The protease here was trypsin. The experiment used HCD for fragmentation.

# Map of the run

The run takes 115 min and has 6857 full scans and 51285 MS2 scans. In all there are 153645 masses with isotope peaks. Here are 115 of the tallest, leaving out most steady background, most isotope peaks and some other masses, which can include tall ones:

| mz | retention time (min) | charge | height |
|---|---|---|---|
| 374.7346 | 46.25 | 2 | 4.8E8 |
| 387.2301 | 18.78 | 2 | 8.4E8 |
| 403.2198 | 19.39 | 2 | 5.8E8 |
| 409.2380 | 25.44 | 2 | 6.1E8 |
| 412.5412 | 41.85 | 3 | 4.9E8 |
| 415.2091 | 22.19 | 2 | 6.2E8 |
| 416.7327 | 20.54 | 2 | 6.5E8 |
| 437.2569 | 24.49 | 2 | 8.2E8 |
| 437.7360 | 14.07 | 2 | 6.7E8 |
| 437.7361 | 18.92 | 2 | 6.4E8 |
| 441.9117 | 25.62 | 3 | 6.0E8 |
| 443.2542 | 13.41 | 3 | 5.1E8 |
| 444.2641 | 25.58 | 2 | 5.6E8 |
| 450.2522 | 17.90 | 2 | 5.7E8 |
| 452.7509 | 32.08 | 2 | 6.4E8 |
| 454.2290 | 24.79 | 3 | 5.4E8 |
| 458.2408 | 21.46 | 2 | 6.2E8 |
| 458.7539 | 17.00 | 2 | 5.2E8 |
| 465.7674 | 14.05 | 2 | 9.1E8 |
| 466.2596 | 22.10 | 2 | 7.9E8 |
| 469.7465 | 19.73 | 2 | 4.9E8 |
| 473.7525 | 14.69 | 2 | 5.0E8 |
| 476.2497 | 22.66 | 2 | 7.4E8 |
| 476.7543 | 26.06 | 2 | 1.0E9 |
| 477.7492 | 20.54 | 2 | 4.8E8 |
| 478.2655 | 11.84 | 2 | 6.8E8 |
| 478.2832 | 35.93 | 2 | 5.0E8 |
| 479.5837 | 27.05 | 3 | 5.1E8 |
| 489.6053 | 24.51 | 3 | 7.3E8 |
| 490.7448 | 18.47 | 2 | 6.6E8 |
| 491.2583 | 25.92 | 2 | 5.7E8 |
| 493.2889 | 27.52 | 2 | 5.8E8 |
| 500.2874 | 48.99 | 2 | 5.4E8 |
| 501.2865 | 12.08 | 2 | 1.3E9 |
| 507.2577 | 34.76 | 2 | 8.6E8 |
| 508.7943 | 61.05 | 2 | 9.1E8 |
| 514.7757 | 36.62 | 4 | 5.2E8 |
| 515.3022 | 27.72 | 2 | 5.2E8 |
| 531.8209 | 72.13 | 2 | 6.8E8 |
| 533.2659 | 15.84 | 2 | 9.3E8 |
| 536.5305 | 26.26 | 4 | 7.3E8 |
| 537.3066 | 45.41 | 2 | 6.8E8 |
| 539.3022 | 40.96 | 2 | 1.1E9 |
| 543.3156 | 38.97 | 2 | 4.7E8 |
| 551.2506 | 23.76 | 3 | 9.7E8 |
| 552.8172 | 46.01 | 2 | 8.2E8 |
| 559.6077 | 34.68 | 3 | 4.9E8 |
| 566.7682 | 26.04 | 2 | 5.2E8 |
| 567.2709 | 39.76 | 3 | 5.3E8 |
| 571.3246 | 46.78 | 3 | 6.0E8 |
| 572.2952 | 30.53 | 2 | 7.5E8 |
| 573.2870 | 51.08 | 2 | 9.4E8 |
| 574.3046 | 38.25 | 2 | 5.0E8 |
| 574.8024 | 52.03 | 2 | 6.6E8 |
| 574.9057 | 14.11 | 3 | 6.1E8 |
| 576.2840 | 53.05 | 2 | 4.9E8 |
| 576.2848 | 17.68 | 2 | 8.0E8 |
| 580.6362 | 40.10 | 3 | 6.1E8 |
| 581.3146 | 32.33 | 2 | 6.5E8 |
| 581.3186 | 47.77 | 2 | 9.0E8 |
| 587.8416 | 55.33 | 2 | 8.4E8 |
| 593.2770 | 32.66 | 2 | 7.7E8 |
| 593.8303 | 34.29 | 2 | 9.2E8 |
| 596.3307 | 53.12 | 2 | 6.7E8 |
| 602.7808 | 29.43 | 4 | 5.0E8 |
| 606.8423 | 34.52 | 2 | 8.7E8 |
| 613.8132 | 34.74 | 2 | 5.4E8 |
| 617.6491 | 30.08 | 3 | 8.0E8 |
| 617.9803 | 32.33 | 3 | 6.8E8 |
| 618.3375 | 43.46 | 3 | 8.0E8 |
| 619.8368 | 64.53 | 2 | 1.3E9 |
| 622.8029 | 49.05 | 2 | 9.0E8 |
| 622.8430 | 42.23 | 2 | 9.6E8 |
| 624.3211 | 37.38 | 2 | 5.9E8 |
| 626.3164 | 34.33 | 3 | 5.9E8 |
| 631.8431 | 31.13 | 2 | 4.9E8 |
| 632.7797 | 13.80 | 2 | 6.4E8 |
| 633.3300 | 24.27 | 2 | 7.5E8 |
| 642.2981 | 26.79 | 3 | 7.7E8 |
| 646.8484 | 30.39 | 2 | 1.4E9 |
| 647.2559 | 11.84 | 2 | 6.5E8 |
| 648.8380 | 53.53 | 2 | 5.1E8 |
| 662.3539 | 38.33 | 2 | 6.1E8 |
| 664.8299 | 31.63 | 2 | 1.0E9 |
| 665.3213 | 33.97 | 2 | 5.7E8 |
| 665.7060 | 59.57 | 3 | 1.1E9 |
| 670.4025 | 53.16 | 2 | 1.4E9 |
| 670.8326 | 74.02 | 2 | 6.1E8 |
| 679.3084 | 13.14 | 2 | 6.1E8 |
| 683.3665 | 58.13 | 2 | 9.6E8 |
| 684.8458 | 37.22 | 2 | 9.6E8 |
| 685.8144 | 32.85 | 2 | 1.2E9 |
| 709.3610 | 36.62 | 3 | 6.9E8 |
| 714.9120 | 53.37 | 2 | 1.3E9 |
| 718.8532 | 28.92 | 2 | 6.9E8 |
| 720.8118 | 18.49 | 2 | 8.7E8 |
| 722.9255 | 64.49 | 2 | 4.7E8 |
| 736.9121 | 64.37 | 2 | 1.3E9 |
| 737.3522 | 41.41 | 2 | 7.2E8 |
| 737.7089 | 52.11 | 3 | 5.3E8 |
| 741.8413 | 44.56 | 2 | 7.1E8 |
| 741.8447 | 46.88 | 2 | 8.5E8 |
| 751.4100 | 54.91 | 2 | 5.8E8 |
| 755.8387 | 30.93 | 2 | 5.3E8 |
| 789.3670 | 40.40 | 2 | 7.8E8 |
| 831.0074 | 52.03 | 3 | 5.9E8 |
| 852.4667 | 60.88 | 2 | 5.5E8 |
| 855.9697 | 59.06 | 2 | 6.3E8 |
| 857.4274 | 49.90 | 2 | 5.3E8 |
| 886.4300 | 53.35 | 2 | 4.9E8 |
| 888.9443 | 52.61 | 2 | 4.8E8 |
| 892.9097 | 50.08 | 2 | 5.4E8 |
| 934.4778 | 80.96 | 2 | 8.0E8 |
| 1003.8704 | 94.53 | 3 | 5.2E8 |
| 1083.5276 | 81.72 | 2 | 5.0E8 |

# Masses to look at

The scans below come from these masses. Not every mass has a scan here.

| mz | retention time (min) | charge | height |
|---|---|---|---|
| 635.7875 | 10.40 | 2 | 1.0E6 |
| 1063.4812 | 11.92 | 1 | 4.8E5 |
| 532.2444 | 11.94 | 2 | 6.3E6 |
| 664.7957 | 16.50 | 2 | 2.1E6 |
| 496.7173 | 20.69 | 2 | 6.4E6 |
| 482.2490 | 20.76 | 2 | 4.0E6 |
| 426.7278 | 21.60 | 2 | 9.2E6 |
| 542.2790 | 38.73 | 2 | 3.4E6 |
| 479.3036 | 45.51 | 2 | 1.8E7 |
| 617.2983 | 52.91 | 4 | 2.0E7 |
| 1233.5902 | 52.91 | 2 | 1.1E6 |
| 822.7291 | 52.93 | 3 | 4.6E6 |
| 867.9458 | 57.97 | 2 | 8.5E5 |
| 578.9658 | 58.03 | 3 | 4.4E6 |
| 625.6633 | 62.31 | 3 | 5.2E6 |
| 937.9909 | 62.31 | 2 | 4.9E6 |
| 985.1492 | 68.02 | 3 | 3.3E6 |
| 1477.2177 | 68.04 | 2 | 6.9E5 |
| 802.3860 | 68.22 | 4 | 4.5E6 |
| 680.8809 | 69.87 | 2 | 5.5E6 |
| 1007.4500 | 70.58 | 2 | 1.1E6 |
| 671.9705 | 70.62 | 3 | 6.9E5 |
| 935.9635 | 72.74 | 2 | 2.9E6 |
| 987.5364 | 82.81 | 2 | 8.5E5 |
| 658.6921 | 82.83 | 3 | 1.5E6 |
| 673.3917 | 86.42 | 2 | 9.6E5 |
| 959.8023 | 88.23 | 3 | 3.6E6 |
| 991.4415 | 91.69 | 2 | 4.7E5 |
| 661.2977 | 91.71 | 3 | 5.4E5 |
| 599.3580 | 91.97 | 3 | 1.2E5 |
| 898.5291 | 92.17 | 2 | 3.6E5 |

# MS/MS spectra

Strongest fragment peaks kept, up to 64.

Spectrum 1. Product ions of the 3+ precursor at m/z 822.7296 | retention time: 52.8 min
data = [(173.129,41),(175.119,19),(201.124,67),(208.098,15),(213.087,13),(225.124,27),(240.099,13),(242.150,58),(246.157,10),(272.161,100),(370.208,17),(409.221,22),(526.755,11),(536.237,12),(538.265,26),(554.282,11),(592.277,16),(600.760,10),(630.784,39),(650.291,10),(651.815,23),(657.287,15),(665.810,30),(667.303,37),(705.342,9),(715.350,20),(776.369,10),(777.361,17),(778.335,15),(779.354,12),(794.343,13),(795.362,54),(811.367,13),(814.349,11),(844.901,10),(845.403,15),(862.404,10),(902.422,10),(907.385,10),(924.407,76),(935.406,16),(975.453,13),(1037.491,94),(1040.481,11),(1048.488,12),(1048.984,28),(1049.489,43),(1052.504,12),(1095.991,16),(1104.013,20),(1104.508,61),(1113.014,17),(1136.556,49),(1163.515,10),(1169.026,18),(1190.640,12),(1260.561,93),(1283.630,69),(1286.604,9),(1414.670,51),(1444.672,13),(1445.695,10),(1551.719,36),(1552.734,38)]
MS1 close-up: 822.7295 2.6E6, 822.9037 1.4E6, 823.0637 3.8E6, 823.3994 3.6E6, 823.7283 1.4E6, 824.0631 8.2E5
Candidates:
  LQQFFNHHMFVLEQEEYAR	99%
What each peak is: {"y1": 175.119, "b2-NH3": 225.124, "b2": 242.150, "y2": 246.157, "b3": 370.208, "y3": 409.221, "b8++": 526.755, "internal-FNHH": 536.237, "y4": 538.265, "b9++": 592.277, "b10-NH3++": 657.287, "b10++": 665.810, "y5": 667.303, "b11++": 715.350, "y12++": 776.369, "y6-H2O": 777.361, "y6-NH3": 778.335, "y6": 795.362, "y13++": 844.901, "y13++ isotope": 845.403, "y7-NH3": 907.385, "y7": 924.407, "y15++": 975.453, "y8": 1037.491, "y16-NH3++": 1040.481, "y16++": 1048.984, "y16++ isotope": 1049.489, "b8": 1052.504, "y17-H2O++": 1104.013, "y17-NH3++": 1104.508, "y17++": 1113.014, "y9": 1136.556, "y10": 1283.630, "y11": 1414.670, "y12": 1551.719, "y12 isotope": 1552.734}

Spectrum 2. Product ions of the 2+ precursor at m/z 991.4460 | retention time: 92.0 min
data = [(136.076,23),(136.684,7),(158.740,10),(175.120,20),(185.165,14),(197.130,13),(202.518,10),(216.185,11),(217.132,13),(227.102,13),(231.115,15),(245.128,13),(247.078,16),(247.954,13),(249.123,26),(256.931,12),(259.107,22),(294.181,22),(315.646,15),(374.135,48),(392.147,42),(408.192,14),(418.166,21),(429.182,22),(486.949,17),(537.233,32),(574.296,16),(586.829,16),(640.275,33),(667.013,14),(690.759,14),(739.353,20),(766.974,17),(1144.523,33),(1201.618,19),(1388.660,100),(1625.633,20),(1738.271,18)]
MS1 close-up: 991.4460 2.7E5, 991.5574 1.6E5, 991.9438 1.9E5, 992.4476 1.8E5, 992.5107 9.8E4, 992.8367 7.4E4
Candidates:
  EFDMAPFYELVC[+57.0215]ADFK	90%
What each peak is: {"Y immonium": 136.076, "internal-PF-CO": 217.132, "internal-PF": 245.128, "a2": 249.123, "b2-H2O": 259.107, "y2": 294.181, "b3-H2O": 374.135, "b3": 392.147, "internal-PFY": 408.192, "internal-PFYE": 537.233, "y5": 640.275, "y6": 739.353, "y9": 1144.523, "y11": 1388.660}

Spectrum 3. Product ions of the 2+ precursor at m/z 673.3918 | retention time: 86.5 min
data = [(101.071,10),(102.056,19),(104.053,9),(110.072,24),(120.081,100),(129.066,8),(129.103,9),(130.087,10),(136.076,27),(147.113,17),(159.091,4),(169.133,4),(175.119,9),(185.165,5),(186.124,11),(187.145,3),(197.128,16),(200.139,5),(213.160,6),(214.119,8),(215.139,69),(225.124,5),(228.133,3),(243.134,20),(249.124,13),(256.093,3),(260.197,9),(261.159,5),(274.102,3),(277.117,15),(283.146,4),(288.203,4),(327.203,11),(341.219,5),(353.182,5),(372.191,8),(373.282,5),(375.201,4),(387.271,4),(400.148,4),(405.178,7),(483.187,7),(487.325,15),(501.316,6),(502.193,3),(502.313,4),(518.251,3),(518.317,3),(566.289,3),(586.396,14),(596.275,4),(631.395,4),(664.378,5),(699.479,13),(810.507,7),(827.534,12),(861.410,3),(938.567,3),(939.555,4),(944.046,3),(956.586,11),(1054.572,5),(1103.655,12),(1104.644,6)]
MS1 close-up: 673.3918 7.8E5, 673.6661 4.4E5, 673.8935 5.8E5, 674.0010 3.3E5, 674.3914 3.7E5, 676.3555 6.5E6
Candidates:
  EIFEQLVNLLK	99%
What each peak is: {"Q immonium": 101.071, "a1": 102.056, "F immonium": 120.081, "y1-H2O": 129.103, "y1-NH3": 130.087, "y1": 147.113, "internal-LV-CO": 185.165, "internal-VN-CO": 186.124, "internal-NL-CO": 200.139, "internal-LV": 213.160, "internal-VN": 214.119, "a2": 215.139, "b2-H2O": 225.124, "internal-NL": 228.133, "b2": 243.134, "internal-FE-CO": 249.124, "y2": 260.197, "internal-IF": 261.159, "internal-FE": 277.117, "internal-LVN": 327.203, "internal-QLV": 341.219, "b3-H2O": 372.191, "y3": 373.282, "internal-FEQ": 405.178, "y4": 487.325, "y5": 586.396, "y6": 699.479, "y7-NH3": 810.507, "y7": 827.534, "y8-H2O": 938.567, "y8-NH3": 939.555, "y8": 956.586, "y9": 1103.655}

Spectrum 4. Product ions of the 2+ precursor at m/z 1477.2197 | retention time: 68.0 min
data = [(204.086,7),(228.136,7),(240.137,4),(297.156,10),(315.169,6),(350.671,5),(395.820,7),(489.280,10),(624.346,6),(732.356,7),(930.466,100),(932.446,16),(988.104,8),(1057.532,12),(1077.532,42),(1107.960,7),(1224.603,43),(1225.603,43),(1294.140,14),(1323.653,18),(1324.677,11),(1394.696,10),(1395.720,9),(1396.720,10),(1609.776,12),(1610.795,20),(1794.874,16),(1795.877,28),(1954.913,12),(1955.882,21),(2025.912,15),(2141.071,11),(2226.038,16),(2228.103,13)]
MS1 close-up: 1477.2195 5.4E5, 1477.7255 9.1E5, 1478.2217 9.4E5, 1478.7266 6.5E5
Candidates:
  LNSVAGWSLAC[+57.0215]GQSQAVFFPTNEQSVR	99%
What each peak is: {"b2": 228.136, "b3-H2O": 297.156, "b3": 315.169, "y4": 489.280, "y6": 732.356, "y8": 930.466, "y9": 1077.532, "y10": 1224.603, "y10 isotope": 1225.603, "y11": 1323.653, "y12": 1394.696, "y14": 1609.776, "y16": 1794.874, "y16 isotope": 1795.877, "y17": 1954.913, "y18": 2025.912, "y20": 2226.038}

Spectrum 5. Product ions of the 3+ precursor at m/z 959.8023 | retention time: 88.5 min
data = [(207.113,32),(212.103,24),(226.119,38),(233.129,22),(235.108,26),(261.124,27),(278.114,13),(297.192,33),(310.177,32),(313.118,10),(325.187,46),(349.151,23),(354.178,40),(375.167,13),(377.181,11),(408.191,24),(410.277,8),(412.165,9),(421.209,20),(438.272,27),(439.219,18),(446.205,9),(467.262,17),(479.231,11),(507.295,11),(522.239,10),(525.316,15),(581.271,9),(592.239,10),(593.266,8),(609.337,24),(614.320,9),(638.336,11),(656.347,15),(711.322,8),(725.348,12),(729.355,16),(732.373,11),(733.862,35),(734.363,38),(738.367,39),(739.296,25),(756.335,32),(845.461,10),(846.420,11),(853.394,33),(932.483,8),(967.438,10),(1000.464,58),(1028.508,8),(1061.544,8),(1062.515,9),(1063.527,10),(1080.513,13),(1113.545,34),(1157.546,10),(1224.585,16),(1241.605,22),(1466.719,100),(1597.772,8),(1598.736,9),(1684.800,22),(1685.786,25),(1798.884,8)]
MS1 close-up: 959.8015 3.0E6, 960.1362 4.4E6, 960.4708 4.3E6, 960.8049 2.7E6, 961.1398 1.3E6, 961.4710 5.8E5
Candidates:
  AYNPYFPGGIISMPQQLFDEGIEYK	99%
What each peak is: {"a2": 207.113, "internal-NP": 212.103, "internal-PQ": 226.119, "internal-PY-CO": 233.129, "b2": 235.108, "internal-PY": 261.124, "internal-YN": 278.114, "y2": 310.177, "internal-PGGI": 325.187, "b3": 349.151, "internal-PQQ": 354.178, "internal-YNP": 375.167, "internal-PYF": 408.191, "y3-H2O": 421.209, "internal-PGGII": 438.272, "y3": 439.219, "b4": 446.205, "internal-PQQL": 467.262, "internal-NPYF": 522.239, "b5-NH3": 592.239, "y12-NH3++": 725.348, "internal-PQQLFD": 729.355, "y12++": 733.862, "y12++ isotope": 734.363, "y6": 738.367, "b6": 756.335, "b7": 853.394, "b9": 967.438, "y8": 1000.464, "b10-H2O": 1062.515, "b10-H2O isotope": 1063.527, "b10": 1080.513, "y9": 1113.545, "y10-NH3": 1224.585, "y10": 1241.605, "y12": 1466.719, "y13": 1597.772, "y14": 1684.800}

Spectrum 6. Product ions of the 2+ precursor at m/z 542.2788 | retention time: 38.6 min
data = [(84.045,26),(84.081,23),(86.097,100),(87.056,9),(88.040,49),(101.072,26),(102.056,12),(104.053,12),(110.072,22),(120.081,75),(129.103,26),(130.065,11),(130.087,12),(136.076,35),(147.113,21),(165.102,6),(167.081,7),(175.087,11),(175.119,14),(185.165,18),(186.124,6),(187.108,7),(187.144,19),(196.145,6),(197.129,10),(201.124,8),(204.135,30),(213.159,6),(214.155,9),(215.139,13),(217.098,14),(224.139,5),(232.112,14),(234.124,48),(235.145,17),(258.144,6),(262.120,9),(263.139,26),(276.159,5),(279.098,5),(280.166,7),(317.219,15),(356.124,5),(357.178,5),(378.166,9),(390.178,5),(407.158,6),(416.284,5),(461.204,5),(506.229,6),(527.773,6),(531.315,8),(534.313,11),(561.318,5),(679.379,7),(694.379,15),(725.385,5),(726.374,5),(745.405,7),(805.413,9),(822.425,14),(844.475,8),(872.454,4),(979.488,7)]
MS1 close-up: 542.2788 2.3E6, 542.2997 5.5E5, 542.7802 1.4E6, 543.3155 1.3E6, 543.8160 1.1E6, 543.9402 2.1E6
Candidates:
  NFQYDVIGK	99%
What each peak is: {"Q-NH3 immonium": 84.045, "K-NH3 immonium": 84.081, "L/I immonium": 86.097, "a1": 87.056, "D immonium": 88.040, "Q immonium": 101.072, "F immonium": 120.081, "y1-H2O": 129.103, "y1-NH3": 130.087, "Y immonium": 136.076, "y1": 147.113, "internal-VI-CO": 185.165, "y2-H2O": 186.124, "y2-NH3": 187.108, "y2": 204.135, "internal-VI": 213.159, "a2": 234.124, "b2": 262.120, "internal-YD": 279.098, "y3": 317.219, "internal-YDV": 378.166, "b3": 390.178, "internal-QYD": 407.158, "y4": 416.284, "internal-QYDV": 506.229, "y5": 531.315, "y6": 694.379, "y7-NH3": 805.413}

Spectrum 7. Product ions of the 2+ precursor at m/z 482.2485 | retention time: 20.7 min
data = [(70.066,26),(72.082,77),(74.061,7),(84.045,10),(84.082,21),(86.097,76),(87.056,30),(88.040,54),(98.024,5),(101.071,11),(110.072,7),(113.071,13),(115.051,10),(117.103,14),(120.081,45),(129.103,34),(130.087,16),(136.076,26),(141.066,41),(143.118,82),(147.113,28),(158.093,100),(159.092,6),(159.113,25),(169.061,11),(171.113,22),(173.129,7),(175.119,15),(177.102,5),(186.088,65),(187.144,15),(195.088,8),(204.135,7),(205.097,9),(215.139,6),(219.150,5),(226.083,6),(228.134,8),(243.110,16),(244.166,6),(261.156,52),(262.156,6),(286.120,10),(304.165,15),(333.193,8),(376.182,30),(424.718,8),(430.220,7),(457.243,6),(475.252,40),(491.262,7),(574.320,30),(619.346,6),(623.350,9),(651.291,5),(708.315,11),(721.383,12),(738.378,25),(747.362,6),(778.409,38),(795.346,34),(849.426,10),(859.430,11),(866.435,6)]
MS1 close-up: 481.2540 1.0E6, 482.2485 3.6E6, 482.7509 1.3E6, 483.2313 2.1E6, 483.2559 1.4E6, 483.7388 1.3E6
Candidates:
  NAGFVVDGGK	99%
What each peak is: {"V immonium": 72.082, "K-NH3 immonium": 84.082, "a1": 87.056, "D immonium": 88.040, "internal-GG": 115.051, "F immonium": 120.081, "y1-H2O": 129.103, "y1-NH3": 130.087, "y1": 147.113, "a2": 158.093, "b2-NH3": 169.061, "internal-GF-CO": 177.102, "b2": 186.088, "y2": 204.135, "internal-GF": 205.097, "b3-NH3": 226.083, "b3": 243.110, "y3": 261.156, "internal-GFV": 304.165, "y4": 376.182, "y5-H2O": 457.243, "y5": 475.252, "y6": 574.320, "y7": 721.383, "y8": 778.409}

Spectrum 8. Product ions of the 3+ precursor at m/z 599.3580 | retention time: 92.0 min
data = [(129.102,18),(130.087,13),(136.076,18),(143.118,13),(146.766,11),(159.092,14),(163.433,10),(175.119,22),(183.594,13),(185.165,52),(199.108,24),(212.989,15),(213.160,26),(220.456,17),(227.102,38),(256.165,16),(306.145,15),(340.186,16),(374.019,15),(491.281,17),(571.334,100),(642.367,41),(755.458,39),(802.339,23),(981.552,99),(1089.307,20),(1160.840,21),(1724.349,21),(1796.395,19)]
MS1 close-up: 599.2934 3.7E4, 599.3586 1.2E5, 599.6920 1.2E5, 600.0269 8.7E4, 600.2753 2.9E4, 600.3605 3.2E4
Candidates:
  VIAASFILPELAPLWR	90%
What each peak is: {"W immonium": 159.092, "y1": 175.119, "a2": 185.165, "internal-PE-CO": 199.108, "b2": 213.160, "internal-PE": 227.102, "internal-IAA": 256.165, "internal-ASF": 306.145, "internal-LPE": 340.186, "y8++": 491.281, "y4": 571.334, "y5": 642.367, "y6": 755.458, "y8": 981.552}

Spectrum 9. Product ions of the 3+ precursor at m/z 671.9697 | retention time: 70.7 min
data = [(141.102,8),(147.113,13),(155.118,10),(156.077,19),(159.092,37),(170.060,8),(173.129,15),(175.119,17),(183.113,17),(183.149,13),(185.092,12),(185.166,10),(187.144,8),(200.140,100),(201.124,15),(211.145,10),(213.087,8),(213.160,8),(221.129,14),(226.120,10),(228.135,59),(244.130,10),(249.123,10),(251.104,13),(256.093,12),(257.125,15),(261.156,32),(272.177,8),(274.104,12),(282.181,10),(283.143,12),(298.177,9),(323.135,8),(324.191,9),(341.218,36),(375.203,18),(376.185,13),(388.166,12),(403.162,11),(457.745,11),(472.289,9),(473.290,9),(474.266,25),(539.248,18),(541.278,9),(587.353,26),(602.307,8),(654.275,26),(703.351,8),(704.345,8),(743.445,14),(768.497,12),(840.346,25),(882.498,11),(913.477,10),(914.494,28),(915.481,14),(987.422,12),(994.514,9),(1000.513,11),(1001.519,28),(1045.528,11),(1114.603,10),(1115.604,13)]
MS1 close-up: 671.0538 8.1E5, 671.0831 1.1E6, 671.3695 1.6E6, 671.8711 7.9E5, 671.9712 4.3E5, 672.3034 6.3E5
Candidates:
  AGFTTVADYTFWDYDNK	90%
What each peak is: {"y1": 147.113, "W immonium": 159.092, "y2-NH3": 244.130, "y2": 261.156, "y3": 376.185, "y4": 539.248, "y5": 654.275, "y6": 840.346, "y7": 987.422}
Another precursor seems to contribute: DGTFIYFEDNAGVIVNNK (3+, m/z 672.67): b3 274.104, y4 474.266, y5 587.353, y7 743.445

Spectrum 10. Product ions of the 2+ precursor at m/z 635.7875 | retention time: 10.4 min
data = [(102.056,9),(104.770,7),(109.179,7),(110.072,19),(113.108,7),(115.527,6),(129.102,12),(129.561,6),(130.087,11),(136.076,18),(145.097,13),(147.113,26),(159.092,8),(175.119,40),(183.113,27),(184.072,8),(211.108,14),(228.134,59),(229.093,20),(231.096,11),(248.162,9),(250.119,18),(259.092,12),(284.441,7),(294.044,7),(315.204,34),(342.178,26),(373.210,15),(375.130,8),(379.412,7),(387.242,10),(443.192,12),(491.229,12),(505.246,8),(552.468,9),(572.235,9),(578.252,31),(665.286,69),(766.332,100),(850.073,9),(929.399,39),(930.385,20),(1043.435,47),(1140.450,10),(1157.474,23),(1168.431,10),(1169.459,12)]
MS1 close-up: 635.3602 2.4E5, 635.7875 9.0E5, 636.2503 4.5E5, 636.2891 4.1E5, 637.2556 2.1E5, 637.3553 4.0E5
Candidates:
  INNYTSSSNDR	99%
What each peak is: {"Y immonium": 136.076, "y1": 175.119, "b2-NH3": 211.108, "b2": 228.134, "internal-NN": 229.093, "b3": 342.178, "y4": 491.229, "b4": 505.246, "y5": 578.252, "y6": 665.286, "y7": 766.332, "y8": 929.399, "y9": 1043.435, "y10-NH3": 1140.450, "y10": 1157.474}

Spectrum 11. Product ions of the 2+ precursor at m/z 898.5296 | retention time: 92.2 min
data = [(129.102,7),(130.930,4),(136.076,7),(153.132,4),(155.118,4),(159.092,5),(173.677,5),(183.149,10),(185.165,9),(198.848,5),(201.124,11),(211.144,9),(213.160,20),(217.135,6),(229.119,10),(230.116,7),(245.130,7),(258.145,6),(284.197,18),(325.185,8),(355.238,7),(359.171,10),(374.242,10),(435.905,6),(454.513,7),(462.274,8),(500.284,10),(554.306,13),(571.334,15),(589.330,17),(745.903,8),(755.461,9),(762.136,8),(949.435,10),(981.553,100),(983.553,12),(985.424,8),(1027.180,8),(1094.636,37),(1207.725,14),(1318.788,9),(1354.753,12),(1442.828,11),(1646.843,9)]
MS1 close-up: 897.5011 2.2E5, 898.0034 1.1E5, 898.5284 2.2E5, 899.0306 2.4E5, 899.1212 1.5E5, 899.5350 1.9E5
Same neutral mass as scan 8, in a different charge state and at about the same time. Shared peaks include scan 8's b2, y4, y6 and y8.
Candidates:
  VIAASFILPELAPLWR	99%
What each peak is: {"W immonium": 159.092, "internal-LP-CO": 183.149, "a2": 185.165, "internal-LP": 211.144, "b2": 213.160, "b3": 284.197, "b4": 355.238, "internal-FIL": 374.242, "y4-NH3": 554.306, "y4": 571.334, "b6": 589.330, "y6": 755.461, "y8": 981.553, "y9": 1094.636, "y10": 1207.725}

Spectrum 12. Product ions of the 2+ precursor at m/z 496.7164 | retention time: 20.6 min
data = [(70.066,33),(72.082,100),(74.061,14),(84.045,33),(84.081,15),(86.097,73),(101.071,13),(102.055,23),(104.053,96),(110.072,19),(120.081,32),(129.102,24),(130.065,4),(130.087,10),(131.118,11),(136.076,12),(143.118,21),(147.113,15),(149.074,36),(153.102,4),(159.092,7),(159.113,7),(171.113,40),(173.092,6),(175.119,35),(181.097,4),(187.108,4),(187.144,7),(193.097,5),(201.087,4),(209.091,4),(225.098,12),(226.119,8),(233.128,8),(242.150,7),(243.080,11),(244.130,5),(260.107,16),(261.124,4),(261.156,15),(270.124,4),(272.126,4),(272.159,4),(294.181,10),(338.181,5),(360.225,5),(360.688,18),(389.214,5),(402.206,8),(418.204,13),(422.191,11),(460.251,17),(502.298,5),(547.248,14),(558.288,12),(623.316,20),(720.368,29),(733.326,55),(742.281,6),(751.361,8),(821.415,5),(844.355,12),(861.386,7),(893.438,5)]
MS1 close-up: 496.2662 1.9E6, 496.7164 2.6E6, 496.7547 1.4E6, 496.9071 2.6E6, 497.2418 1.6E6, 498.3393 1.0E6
Candidates:
  MQWENER	99%
What each peak is: {"E-H2O immonium": 84.045, "Q immonium": 101.071, "E immonium": 102.055, "M immonium": 104.053, "W immonium": 159.092, "y1": 175.119, "b2-NH3": 243.080, "b2": 260.107, "y3": 418.204, "y6-H2O++": 422.191, "y4": 547.248, "y5": 733.326, "y6-NH3": 844.355, "y6": 861.386}

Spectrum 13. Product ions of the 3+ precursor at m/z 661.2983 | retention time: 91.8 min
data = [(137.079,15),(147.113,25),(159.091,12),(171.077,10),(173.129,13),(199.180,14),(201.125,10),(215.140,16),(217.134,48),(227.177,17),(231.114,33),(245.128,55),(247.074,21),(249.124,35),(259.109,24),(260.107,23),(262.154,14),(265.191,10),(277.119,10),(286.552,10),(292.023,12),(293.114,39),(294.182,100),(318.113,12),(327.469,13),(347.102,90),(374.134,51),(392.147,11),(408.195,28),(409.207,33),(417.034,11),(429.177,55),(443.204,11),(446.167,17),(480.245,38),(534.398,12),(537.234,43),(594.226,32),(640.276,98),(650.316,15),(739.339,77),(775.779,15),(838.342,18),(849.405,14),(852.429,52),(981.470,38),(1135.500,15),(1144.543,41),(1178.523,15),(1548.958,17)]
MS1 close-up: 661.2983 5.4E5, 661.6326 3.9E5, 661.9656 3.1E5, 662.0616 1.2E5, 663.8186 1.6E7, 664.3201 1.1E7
The same neutral mass as scan 2, at another charge and at about the same time. Shared peaks include that scan's b3, y2, y5, y6 and y9.
Candidates:
  EFDMAPFYELVC[+57.0215]ADFK	99%
What each peak is: {"y1": 147.113, "internal-PF-CO": 217.134, "internal-PF": 245.128, "internal-DM": 247.074, "a2": 249.124, "b2-H2O": 259.109, "internal-VC[+57.0215]": 260.107, "b2": 277.119, "internal-YE": 293.114, "y2": 294.182, "internal-DMA": 318.113, "internal-C[+57.0215]AD": 347.102, "b3-H2O": 374.134, "b3": 392.147, "internal-PFY": 408.195, "y3": 409.207, "internal-VC[+57.0215]AD": 446.167, "y4": 480.245, "internal-PFYE": 537.234, "b5": 594.226, "y5": 640.276, "internal-PFYEL": 650.316, "y6": 739.339, "b7": 838.342, "y7": 852.429, "y8": 981.470, "y9": 1144.543}

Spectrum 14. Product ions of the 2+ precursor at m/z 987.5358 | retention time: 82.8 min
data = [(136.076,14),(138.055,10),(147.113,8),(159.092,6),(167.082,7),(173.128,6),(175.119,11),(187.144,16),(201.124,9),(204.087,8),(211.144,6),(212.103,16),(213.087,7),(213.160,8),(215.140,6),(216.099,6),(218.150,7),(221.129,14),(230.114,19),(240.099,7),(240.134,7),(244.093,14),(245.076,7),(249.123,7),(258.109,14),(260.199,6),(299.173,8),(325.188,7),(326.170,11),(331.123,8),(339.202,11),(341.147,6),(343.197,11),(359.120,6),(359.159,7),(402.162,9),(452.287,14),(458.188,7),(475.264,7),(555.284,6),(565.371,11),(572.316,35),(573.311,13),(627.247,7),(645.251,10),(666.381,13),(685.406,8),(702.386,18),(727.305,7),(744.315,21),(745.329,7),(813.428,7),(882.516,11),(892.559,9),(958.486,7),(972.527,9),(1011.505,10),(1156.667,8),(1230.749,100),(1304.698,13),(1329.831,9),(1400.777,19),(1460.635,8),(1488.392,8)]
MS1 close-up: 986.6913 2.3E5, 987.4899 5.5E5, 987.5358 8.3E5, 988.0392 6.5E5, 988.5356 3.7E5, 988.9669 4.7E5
Candidates:
  ASQDENVPAAVLLSTFIAK	90%
What each peak is: {"y1": 147.113, "y2-NH3": 201.124, "y2": 218.150, "internal-PAA": 240.134, "internal-SQD": 331.123, "internal-VPAA": 339.202, "internal-DEN": 359.120, "b4": 402.162, "internal-PAAVL": 452.287, "internal-DENV": 458.188, "internal-PAAVLL": 565.371, "b6-H2O": 627.247, "b6": 645.251, "y6": 666.381, "b7": 744.315, "y8": 892.559, "y12": 1230.749, "y13": 1329.831}

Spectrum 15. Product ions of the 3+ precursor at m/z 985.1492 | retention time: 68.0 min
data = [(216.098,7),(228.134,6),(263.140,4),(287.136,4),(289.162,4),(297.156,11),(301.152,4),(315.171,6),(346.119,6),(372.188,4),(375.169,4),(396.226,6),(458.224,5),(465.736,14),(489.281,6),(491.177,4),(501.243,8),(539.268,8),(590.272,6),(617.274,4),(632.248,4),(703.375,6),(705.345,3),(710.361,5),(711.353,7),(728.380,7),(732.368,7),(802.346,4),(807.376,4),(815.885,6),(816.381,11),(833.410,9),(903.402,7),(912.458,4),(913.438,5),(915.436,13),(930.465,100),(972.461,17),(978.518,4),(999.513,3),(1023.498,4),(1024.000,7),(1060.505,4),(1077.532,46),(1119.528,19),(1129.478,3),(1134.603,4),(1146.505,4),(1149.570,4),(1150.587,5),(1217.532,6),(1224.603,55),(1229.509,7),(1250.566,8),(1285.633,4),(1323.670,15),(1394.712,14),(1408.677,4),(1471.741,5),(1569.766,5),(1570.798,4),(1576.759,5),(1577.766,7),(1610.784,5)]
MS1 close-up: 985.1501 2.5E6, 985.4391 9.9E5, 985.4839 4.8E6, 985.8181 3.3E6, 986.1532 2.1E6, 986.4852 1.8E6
The same neutral mass as scan 4, at another charge and at about the same time. Shared peaks include scan 4's b3, y4, y6, y8, y9, y10, y11 and y12.
Candidates:
  LNSVAGWSLAC[+57.0215]GQSQAVFFPTNEQSVR	90%
What each peak is: {"internal-QS": 216.098, "b2": 228.134, "internal-SQA": 287.136, "b3-H2O": 297.156, "y5-NH3++": 301.152, "b3": 315.171, "internal-C[+57.0215]GQ": 346.119, "internal-NSVA": 372.188, "b4-H2O": 396.226, "y8++": 465.736, "y4": 489.281, "y9++": 539.268, "b7-H2O": 710.361, "b7-NH3": 711.353, "b7": 728.380, "y6": 732.368, "y7-NH3": 816.381, "y7": 833.410, "y8-H2O": 912.458, "y8-NH3": 913.438, "y8": 930.465, "b10": 999.513, "y9-NH3": 1060.505, "y9": 1077.532, "y10": 1224.603, "y11": 1323.670, "y12": 1394.712}
Another precursor seems to contribute: ADADLGDFHGETPYNVMFGPDIC[+57.0215]GPTR (3+, m/z 984.77): y5 590.272, y8 915.436, y9 972.461, y10 1119.528, b12 1229.509, y11 1250.566

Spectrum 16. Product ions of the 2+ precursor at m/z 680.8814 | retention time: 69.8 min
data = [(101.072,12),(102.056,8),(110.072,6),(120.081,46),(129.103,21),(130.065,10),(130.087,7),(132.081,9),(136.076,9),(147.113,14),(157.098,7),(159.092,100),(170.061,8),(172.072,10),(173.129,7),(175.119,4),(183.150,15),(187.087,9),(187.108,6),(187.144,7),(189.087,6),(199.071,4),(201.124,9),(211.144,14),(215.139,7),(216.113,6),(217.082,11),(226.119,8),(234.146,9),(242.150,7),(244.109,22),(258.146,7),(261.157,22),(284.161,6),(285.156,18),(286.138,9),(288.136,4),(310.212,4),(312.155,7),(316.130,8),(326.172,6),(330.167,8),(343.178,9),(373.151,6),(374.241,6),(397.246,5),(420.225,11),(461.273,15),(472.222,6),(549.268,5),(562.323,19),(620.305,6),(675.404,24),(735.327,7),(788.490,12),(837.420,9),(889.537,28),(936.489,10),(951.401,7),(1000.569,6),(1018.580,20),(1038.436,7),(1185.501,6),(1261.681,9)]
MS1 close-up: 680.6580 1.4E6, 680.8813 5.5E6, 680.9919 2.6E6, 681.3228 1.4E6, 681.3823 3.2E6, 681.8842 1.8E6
Candidates:
  VGWETLLTSINK	99%
What each peak is: {"E immonium": 102.056, "a2": 129.103, "y1-NH3": 130.087, "y1": 147.113, "b2": 157.098, "W immonium": 159.092, "internal-SI-CO": 173.129, "internal-TL-CO": 187.144, "internal-TS": 189.087, "internal-SI": 201.124, "internal-TL": 215.139, "internal-GW-CO": 216.113, "internal-GW": 244.109, "y2": 261.157, "internal-WE-CO": 288.136, "internal-WE": 316.130, "b3": 343.178, "internal-GWE": 373.151, "y3": 374.241, "y4": 461.273, "b4": 472.222, "y5": 562.323, "y6": 675.404, "y7": 788.490, "y8": 889.537, "y9-H2O": 1000.569, "y9": 1018.580, "y11": 1261.681}

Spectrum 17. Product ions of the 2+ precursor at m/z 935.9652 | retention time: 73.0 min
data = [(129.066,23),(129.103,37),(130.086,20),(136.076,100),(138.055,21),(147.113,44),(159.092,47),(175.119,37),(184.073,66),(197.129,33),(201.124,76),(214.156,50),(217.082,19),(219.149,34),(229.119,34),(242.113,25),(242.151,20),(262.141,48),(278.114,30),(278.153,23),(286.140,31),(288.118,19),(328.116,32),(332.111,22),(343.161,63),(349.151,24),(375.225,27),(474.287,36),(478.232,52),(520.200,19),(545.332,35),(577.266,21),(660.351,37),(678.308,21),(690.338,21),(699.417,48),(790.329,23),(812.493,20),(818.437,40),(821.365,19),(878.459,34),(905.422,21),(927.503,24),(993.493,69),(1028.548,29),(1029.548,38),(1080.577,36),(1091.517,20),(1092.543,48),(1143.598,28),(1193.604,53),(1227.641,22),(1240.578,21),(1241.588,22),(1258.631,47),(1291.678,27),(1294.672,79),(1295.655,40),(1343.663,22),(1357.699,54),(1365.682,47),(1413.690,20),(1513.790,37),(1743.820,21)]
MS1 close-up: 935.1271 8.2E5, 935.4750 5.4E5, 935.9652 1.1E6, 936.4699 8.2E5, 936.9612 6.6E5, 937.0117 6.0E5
Candidates:
  DLGGYATTVDFADAVIDK	90%
What each peak is: {"y1-H2O": 129.103, "y1-NH3": 130.086, "Y immonium": 136.076, "y1": 147.113, "a2": 201.124, "b2": 229.119, "y2": 262.141, "internal-GGY": 278.114, "b3": 286.140, "b4": 343.161, "internal-GGYA": 349.151, "y3": 375.225, "y4": 474.287, "y5": 545.332, "b6": 577.266, "y6": 660.351, "b7": 678.308, "y8": 878.459, "y9": 993.493, "y10": 1092.543, "y11": 1193.604, "y12": 1294.672, "y13": 1365.682}

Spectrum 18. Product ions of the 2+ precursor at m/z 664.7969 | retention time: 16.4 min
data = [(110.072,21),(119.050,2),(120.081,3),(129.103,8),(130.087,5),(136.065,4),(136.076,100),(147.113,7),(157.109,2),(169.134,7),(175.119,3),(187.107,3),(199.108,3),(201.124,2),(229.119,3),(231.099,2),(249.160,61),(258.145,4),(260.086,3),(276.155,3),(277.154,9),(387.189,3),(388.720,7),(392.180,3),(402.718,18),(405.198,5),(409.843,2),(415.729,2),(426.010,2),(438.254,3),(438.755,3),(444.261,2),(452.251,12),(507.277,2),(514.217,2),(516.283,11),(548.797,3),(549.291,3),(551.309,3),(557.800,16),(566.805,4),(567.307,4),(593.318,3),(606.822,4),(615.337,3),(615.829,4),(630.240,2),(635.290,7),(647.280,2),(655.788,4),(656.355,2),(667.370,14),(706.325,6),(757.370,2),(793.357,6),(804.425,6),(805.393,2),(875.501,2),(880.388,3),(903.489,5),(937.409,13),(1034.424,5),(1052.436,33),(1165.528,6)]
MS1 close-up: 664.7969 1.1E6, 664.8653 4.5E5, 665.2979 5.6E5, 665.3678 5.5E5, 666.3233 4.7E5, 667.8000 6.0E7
Candidates:
  YLDGSSATEEEK	99%
What each peak is: {"y1-H2O": 129.103, "y1-NH3": 130.087, "Y immonium": 136.076, "y1": 147.113, "internal-LD-CO": 201.124, "internal-LD": 229.119, "internal-TE": 231.099, "a2": 249.160, "y2-H2O": 258.145, "internal-DGS": 260.086, "y2": 276.155, "b2": 277.154, "y3-H2O": 387.189, "b3": 392.180, "y3": 405.198, "y5": 635.290, "p-H2O++": 655.788, "y6": 706.325, "y7": 793.357, "y8": 880.388, "y9": 937.409, "y10-H2O": 1034.424, "y10": 1052.436, "y11": 1165.528}

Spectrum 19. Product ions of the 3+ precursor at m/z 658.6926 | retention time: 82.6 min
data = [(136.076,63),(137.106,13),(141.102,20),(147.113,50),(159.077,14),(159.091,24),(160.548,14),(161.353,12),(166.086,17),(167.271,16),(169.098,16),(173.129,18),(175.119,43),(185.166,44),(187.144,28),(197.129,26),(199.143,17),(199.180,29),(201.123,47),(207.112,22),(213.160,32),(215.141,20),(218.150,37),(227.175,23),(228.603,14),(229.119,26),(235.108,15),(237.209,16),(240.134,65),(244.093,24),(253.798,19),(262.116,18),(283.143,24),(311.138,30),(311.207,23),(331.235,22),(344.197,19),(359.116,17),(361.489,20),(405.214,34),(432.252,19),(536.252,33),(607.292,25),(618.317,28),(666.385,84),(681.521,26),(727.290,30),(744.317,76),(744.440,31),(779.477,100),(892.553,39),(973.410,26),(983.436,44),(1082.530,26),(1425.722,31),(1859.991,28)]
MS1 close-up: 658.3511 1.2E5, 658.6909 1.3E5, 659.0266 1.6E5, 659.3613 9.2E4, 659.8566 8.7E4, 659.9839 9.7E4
Same neutral mass as scan 14, at another charge and at about the same time. Shared peaks include that scan's b7, y1, y2, y6 and y8.
Candidates:
  ASQDENVPAAVLLSTFIAK	99%
What each peak is: {"y1": 147.113, "b2": 159.077, "y2-NH3": 201.123, "y2": 218.150, "internal-PAA": 240.134, "y3": 331.235, "y6": 666.385, "b7-NH3": 727.290, "b7": 744.317, "y7": 779.477, "y8": 892.553, "b10": 983.436}

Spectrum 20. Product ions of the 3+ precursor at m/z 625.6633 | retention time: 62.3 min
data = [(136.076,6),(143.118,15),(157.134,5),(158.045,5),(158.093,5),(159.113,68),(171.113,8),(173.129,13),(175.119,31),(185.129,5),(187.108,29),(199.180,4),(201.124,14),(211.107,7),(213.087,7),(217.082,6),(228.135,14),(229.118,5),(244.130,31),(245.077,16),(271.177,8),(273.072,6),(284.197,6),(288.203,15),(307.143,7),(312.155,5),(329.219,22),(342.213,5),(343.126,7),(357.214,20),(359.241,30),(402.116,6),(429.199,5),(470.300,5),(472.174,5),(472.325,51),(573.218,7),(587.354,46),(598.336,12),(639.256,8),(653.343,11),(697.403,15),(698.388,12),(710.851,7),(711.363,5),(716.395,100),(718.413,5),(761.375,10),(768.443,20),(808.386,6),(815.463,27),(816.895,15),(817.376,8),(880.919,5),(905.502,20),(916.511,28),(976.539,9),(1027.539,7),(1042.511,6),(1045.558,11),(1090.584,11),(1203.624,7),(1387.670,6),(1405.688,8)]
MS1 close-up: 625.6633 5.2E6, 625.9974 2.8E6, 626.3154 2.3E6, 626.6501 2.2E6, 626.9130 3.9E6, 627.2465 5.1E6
Candidates:
  SVGIISDGTETVEDIAIR	99%
What each peak is: {"internal-GI-CO": 143.118, "internal-IA-CO": 157.134, "y1-NH3": 158.093, "a2": 159.113, "internal-GI": 171.113, "internal-IS-CO": 173.129, "y1": 175.119, "internal-IA": 185.129, "b2": 187.108, "internal-IS": 201.124, "internal-VE-H2O": 211.107, "internal-ED-CO": 217.082, "internal-VE": 229.118, "b3": 244.130, "internal-ED": 245.077, "y2-NH3": 271.177, "internal-GII": 284.197, "y2": 288.203, "a4": 329.219, "y3-NH3": 342.213, "b4": 357.214, "y3": 359.241, "internal-EDIA": 429.199, "b5": 470.300, "y4": 472.325, "y5": 587.354, "y6-H2O": 698.388, "b8-H2O": 711.363, "y6": 716.395, "y7": 815.463, "y8": 916.511, "y9-H2O": 1027.539, "b11-H2O": 1042.511, "y9": 1045.558, "y11": 1203.624, "y13-H2O": 1387.670, "y13": 1405.688}
Another precursor seems to contribute: VQQTDSQNAHAVFYLR (3+, m/z 626.32): b2 228.135, y4 598.336, y5 697.403, y6 768.443, y7 905.502, y8 976.539, y9 1090.584

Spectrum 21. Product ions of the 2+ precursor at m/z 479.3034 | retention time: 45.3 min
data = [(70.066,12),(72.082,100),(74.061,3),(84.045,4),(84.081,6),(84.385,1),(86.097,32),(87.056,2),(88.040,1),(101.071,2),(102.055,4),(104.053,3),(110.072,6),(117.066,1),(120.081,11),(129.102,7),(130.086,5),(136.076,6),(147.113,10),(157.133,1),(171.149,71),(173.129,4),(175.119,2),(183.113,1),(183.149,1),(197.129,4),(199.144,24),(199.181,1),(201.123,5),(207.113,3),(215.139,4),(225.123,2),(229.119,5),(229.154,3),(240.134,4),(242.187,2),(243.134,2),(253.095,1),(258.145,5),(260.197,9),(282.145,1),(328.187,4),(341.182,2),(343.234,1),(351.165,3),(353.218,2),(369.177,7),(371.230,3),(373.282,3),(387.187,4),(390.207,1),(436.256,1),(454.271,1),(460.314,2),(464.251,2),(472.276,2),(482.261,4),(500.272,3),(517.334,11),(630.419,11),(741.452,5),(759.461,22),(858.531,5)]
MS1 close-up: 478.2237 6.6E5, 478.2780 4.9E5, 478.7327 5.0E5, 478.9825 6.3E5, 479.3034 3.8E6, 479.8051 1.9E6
Candidates:
  VVEIGSILK	99%
What each peak is: {"V immonium": 72.082, "E-H2O immonium": 84.045, "K-NH3 immonium": 84.081, "L/I immonium": 86.097, "E immonium": 102.055, "y1-H2O": 129.102, "y1-NH3": 130.086, "y1": 147.113, "a2": 171.149, "internal-SI-CO": 173.129, "internal-SI-H2O": 183.113, "b2": 199.144, "internal-SI": 201.123, "internal-EI-CO": 215.139, "internal-EI-H2O": 225.123, "internal-VE": 229.119, "internal-IGS-H2O": 240.134, "y2-H2O": 242.187, "internal-EI": 243.134, "internal-IGS": 258.145, "y2": 260.197, "b3": 328.187, "y7-H2O++": 371.230, "y3": 373.282, "internal-EIGS": 387.187, "y4": 460.314, "y5": 517.334, "y6": 630.419, "y7-H2O": 741.452, "y7": 759.461, "y8": 858.531}

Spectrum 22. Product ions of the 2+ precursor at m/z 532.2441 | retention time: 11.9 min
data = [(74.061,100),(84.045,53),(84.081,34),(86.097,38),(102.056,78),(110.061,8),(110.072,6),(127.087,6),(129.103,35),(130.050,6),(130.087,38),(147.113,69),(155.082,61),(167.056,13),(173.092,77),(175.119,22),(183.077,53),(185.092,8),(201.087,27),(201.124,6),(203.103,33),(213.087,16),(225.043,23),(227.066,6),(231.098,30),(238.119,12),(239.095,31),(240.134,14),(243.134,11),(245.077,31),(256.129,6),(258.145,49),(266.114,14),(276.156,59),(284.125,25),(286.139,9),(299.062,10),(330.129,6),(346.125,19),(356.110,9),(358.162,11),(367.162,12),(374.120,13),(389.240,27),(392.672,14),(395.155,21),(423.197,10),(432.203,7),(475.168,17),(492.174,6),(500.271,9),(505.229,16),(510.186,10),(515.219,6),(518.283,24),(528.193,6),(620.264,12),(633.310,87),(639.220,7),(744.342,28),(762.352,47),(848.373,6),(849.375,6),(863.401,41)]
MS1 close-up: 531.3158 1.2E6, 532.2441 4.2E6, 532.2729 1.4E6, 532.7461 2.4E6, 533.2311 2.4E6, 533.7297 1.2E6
Candidates:
  EATEDEIEK	99%
What each peak is: {"T immonium": 74.061, "E-H2O immonium": 84.045, "K-NH3 immonium": 84.081, "L/I immonium": 86.097, "a1": 102.056, "y1-H2O": 129.103, "y1-NH3": 130.087, "y1": 147.113, "a2": 173.092, "b2-H2O": 183.077, "b2": 201.087, "internal-TE-CO": 203.103, "internal-TE-H2O": 213.087, "internal-ED-H2O": 227.066, "internal-TE": 231.098, "internal-EI": 243.134, "internal-ED": 245.077, "y2-H2O": 258.145, "y2": 276.156, "b3-H2O": 284.125, "internal-TED": 346.125, "internal-EDE-H2O": 356.110, "internal-DEI": 358.162, "internal-EDE": 374.120, "y3": 389.240, "y7-H2O++": 423.197, "y7++": 432.203, "internal-TEDE": 475.168, "y4-H2O": 500.271, "y4": 518.283, "b5-H2O": 528.193, "y5": 633.310, "y6-H2O": 744.342, "y6": 762.352, "y7": 863.401}

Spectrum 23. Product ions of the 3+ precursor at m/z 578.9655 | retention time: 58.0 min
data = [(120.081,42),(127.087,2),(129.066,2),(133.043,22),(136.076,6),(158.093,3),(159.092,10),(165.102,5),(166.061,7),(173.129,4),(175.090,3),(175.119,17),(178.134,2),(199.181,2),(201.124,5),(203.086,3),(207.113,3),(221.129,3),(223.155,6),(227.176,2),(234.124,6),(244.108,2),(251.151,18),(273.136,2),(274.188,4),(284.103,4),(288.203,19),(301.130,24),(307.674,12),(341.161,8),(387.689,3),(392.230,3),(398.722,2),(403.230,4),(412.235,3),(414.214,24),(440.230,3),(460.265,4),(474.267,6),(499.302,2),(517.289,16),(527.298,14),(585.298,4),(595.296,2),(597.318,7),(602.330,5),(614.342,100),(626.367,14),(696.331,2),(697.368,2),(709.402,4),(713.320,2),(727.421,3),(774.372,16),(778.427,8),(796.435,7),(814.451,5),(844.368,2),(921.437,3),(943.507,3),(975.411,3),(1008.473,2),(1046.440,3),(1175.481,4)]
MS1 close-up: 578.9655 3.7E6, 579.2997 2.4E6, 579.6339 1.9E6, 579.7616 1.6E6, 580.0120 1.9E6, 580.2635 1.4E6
Candidates:
  YHILVTSFC[+57.0215]PGWVR	99%
What each peak is: {"F immonium": 120.081, "C(cam) immonium": 133.043, "Y immonium": 136.076, "y1-NH3": 158.093, "W immonium": 159.092, "internal-VT-CO": 173.129, "y1": 175.119, "internal-IL-CO": 199.181, "internal-VT": 201.124, "internal-HI-CO": 223.155, "internal-IL": 227.176, "internal-GW": 244.108, "internal-HI": 251.151, "a2": 273.136, "y2": 274.188, "b2": 301.130, "y5++": 307.674, "internal-PGW": 341.161, "y6++": 387.689, "b7-H2O++": 398.722, "b3": 414.214, "internal-PGWV": 440.230, "y3": 460.265, "a4": 499.302, "y4": 517.289, "b4": 527.298, "y5-NH3": 597.318, "y5": 614.342, "b5": 626.367, "b6-H2O": 709.402, "b6": 727.421, "y6": 774.372, "b7-H2O": 796.435, "b7": 814.451, "y7": 921.437, "b8-H2O": 943.507, "y8": 1008.473}

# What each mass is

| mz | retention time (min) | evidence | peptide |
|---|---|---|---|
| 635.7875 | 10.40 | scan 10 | INNYTSSSNDR |
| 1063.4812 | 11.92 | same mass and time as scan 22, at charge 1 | EATEDEIEK |
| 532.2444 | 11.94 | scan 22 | EATEDEIEK |
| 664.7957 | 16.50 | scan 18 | YLDGSSATEEEK |
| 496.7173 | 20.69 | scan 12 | MQWENER |
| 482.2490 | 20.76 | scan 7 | NAGFVVDGGK |
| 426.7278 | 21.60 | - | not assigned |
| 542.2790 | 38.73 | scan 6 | NFQYDVIGK |
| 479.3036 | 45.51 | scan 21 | VVEIGSILK |
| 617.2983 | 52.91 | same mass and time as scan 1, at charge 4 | LQQFFNHHMFVLEQEEYAR |
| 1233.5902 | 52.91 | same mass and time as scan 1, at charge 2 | LQQFFNHHMFVLEQEEYAR |
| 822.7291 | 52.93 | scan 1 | LQQFFNHHMFVLEQEEYAR |
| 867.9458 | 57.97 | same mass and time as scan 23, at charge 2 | YHILVTSFC[+57.0215]PGWVR |
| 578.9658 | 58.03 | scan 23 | YHILVTSFC[+57.0215]PGWVR |
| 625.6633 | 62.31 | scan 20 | SVGIISDGTETVEDIAIR |
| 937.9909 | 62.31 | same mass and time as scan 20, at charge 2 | SVGIISDGTETVEDIAIR |
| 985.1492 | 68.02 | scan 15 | LNSVAGWSLAC[+57.0215]GQSQAVFFPTNEQSVR |
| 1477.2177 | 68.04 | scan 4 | LNSVAGWSLAC[+57.0215]GQSQAVFFPTNEQSVR |
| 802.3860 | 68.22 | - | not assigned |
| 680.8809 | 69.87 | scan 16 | VGWETLLTSINK |
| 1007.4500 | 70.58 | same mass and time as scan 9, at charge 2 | AGFTTVADYTFWDYDNK |
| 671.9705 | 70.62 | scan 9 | AGFTTVADYTFWDYDNK |
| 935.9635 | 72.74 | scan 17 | DLGGYATTVDFADAVIDK |
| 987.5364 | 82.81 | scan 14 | ASQDENVPAAVLLSTFIAK |
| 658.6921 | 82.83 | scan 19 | ASQDENVPAAVLLSTFIAK |
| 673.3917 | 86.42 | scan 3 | EIFEQLVNLLK |
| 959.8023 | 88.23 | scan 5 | AYNPYFPGGIISMPQQLFDEGIEYK |
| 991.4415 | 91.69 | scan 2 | EFDMAPFYELVC[+57.0215]ADFK |
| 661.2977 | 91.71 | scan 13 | EFDMAPFYELVC[+57.0215]ADFK |
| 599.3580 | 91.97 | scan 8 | VIAASFILPELAPLWR |
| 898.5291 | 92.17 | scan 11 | VIAASFILPELAPLWR |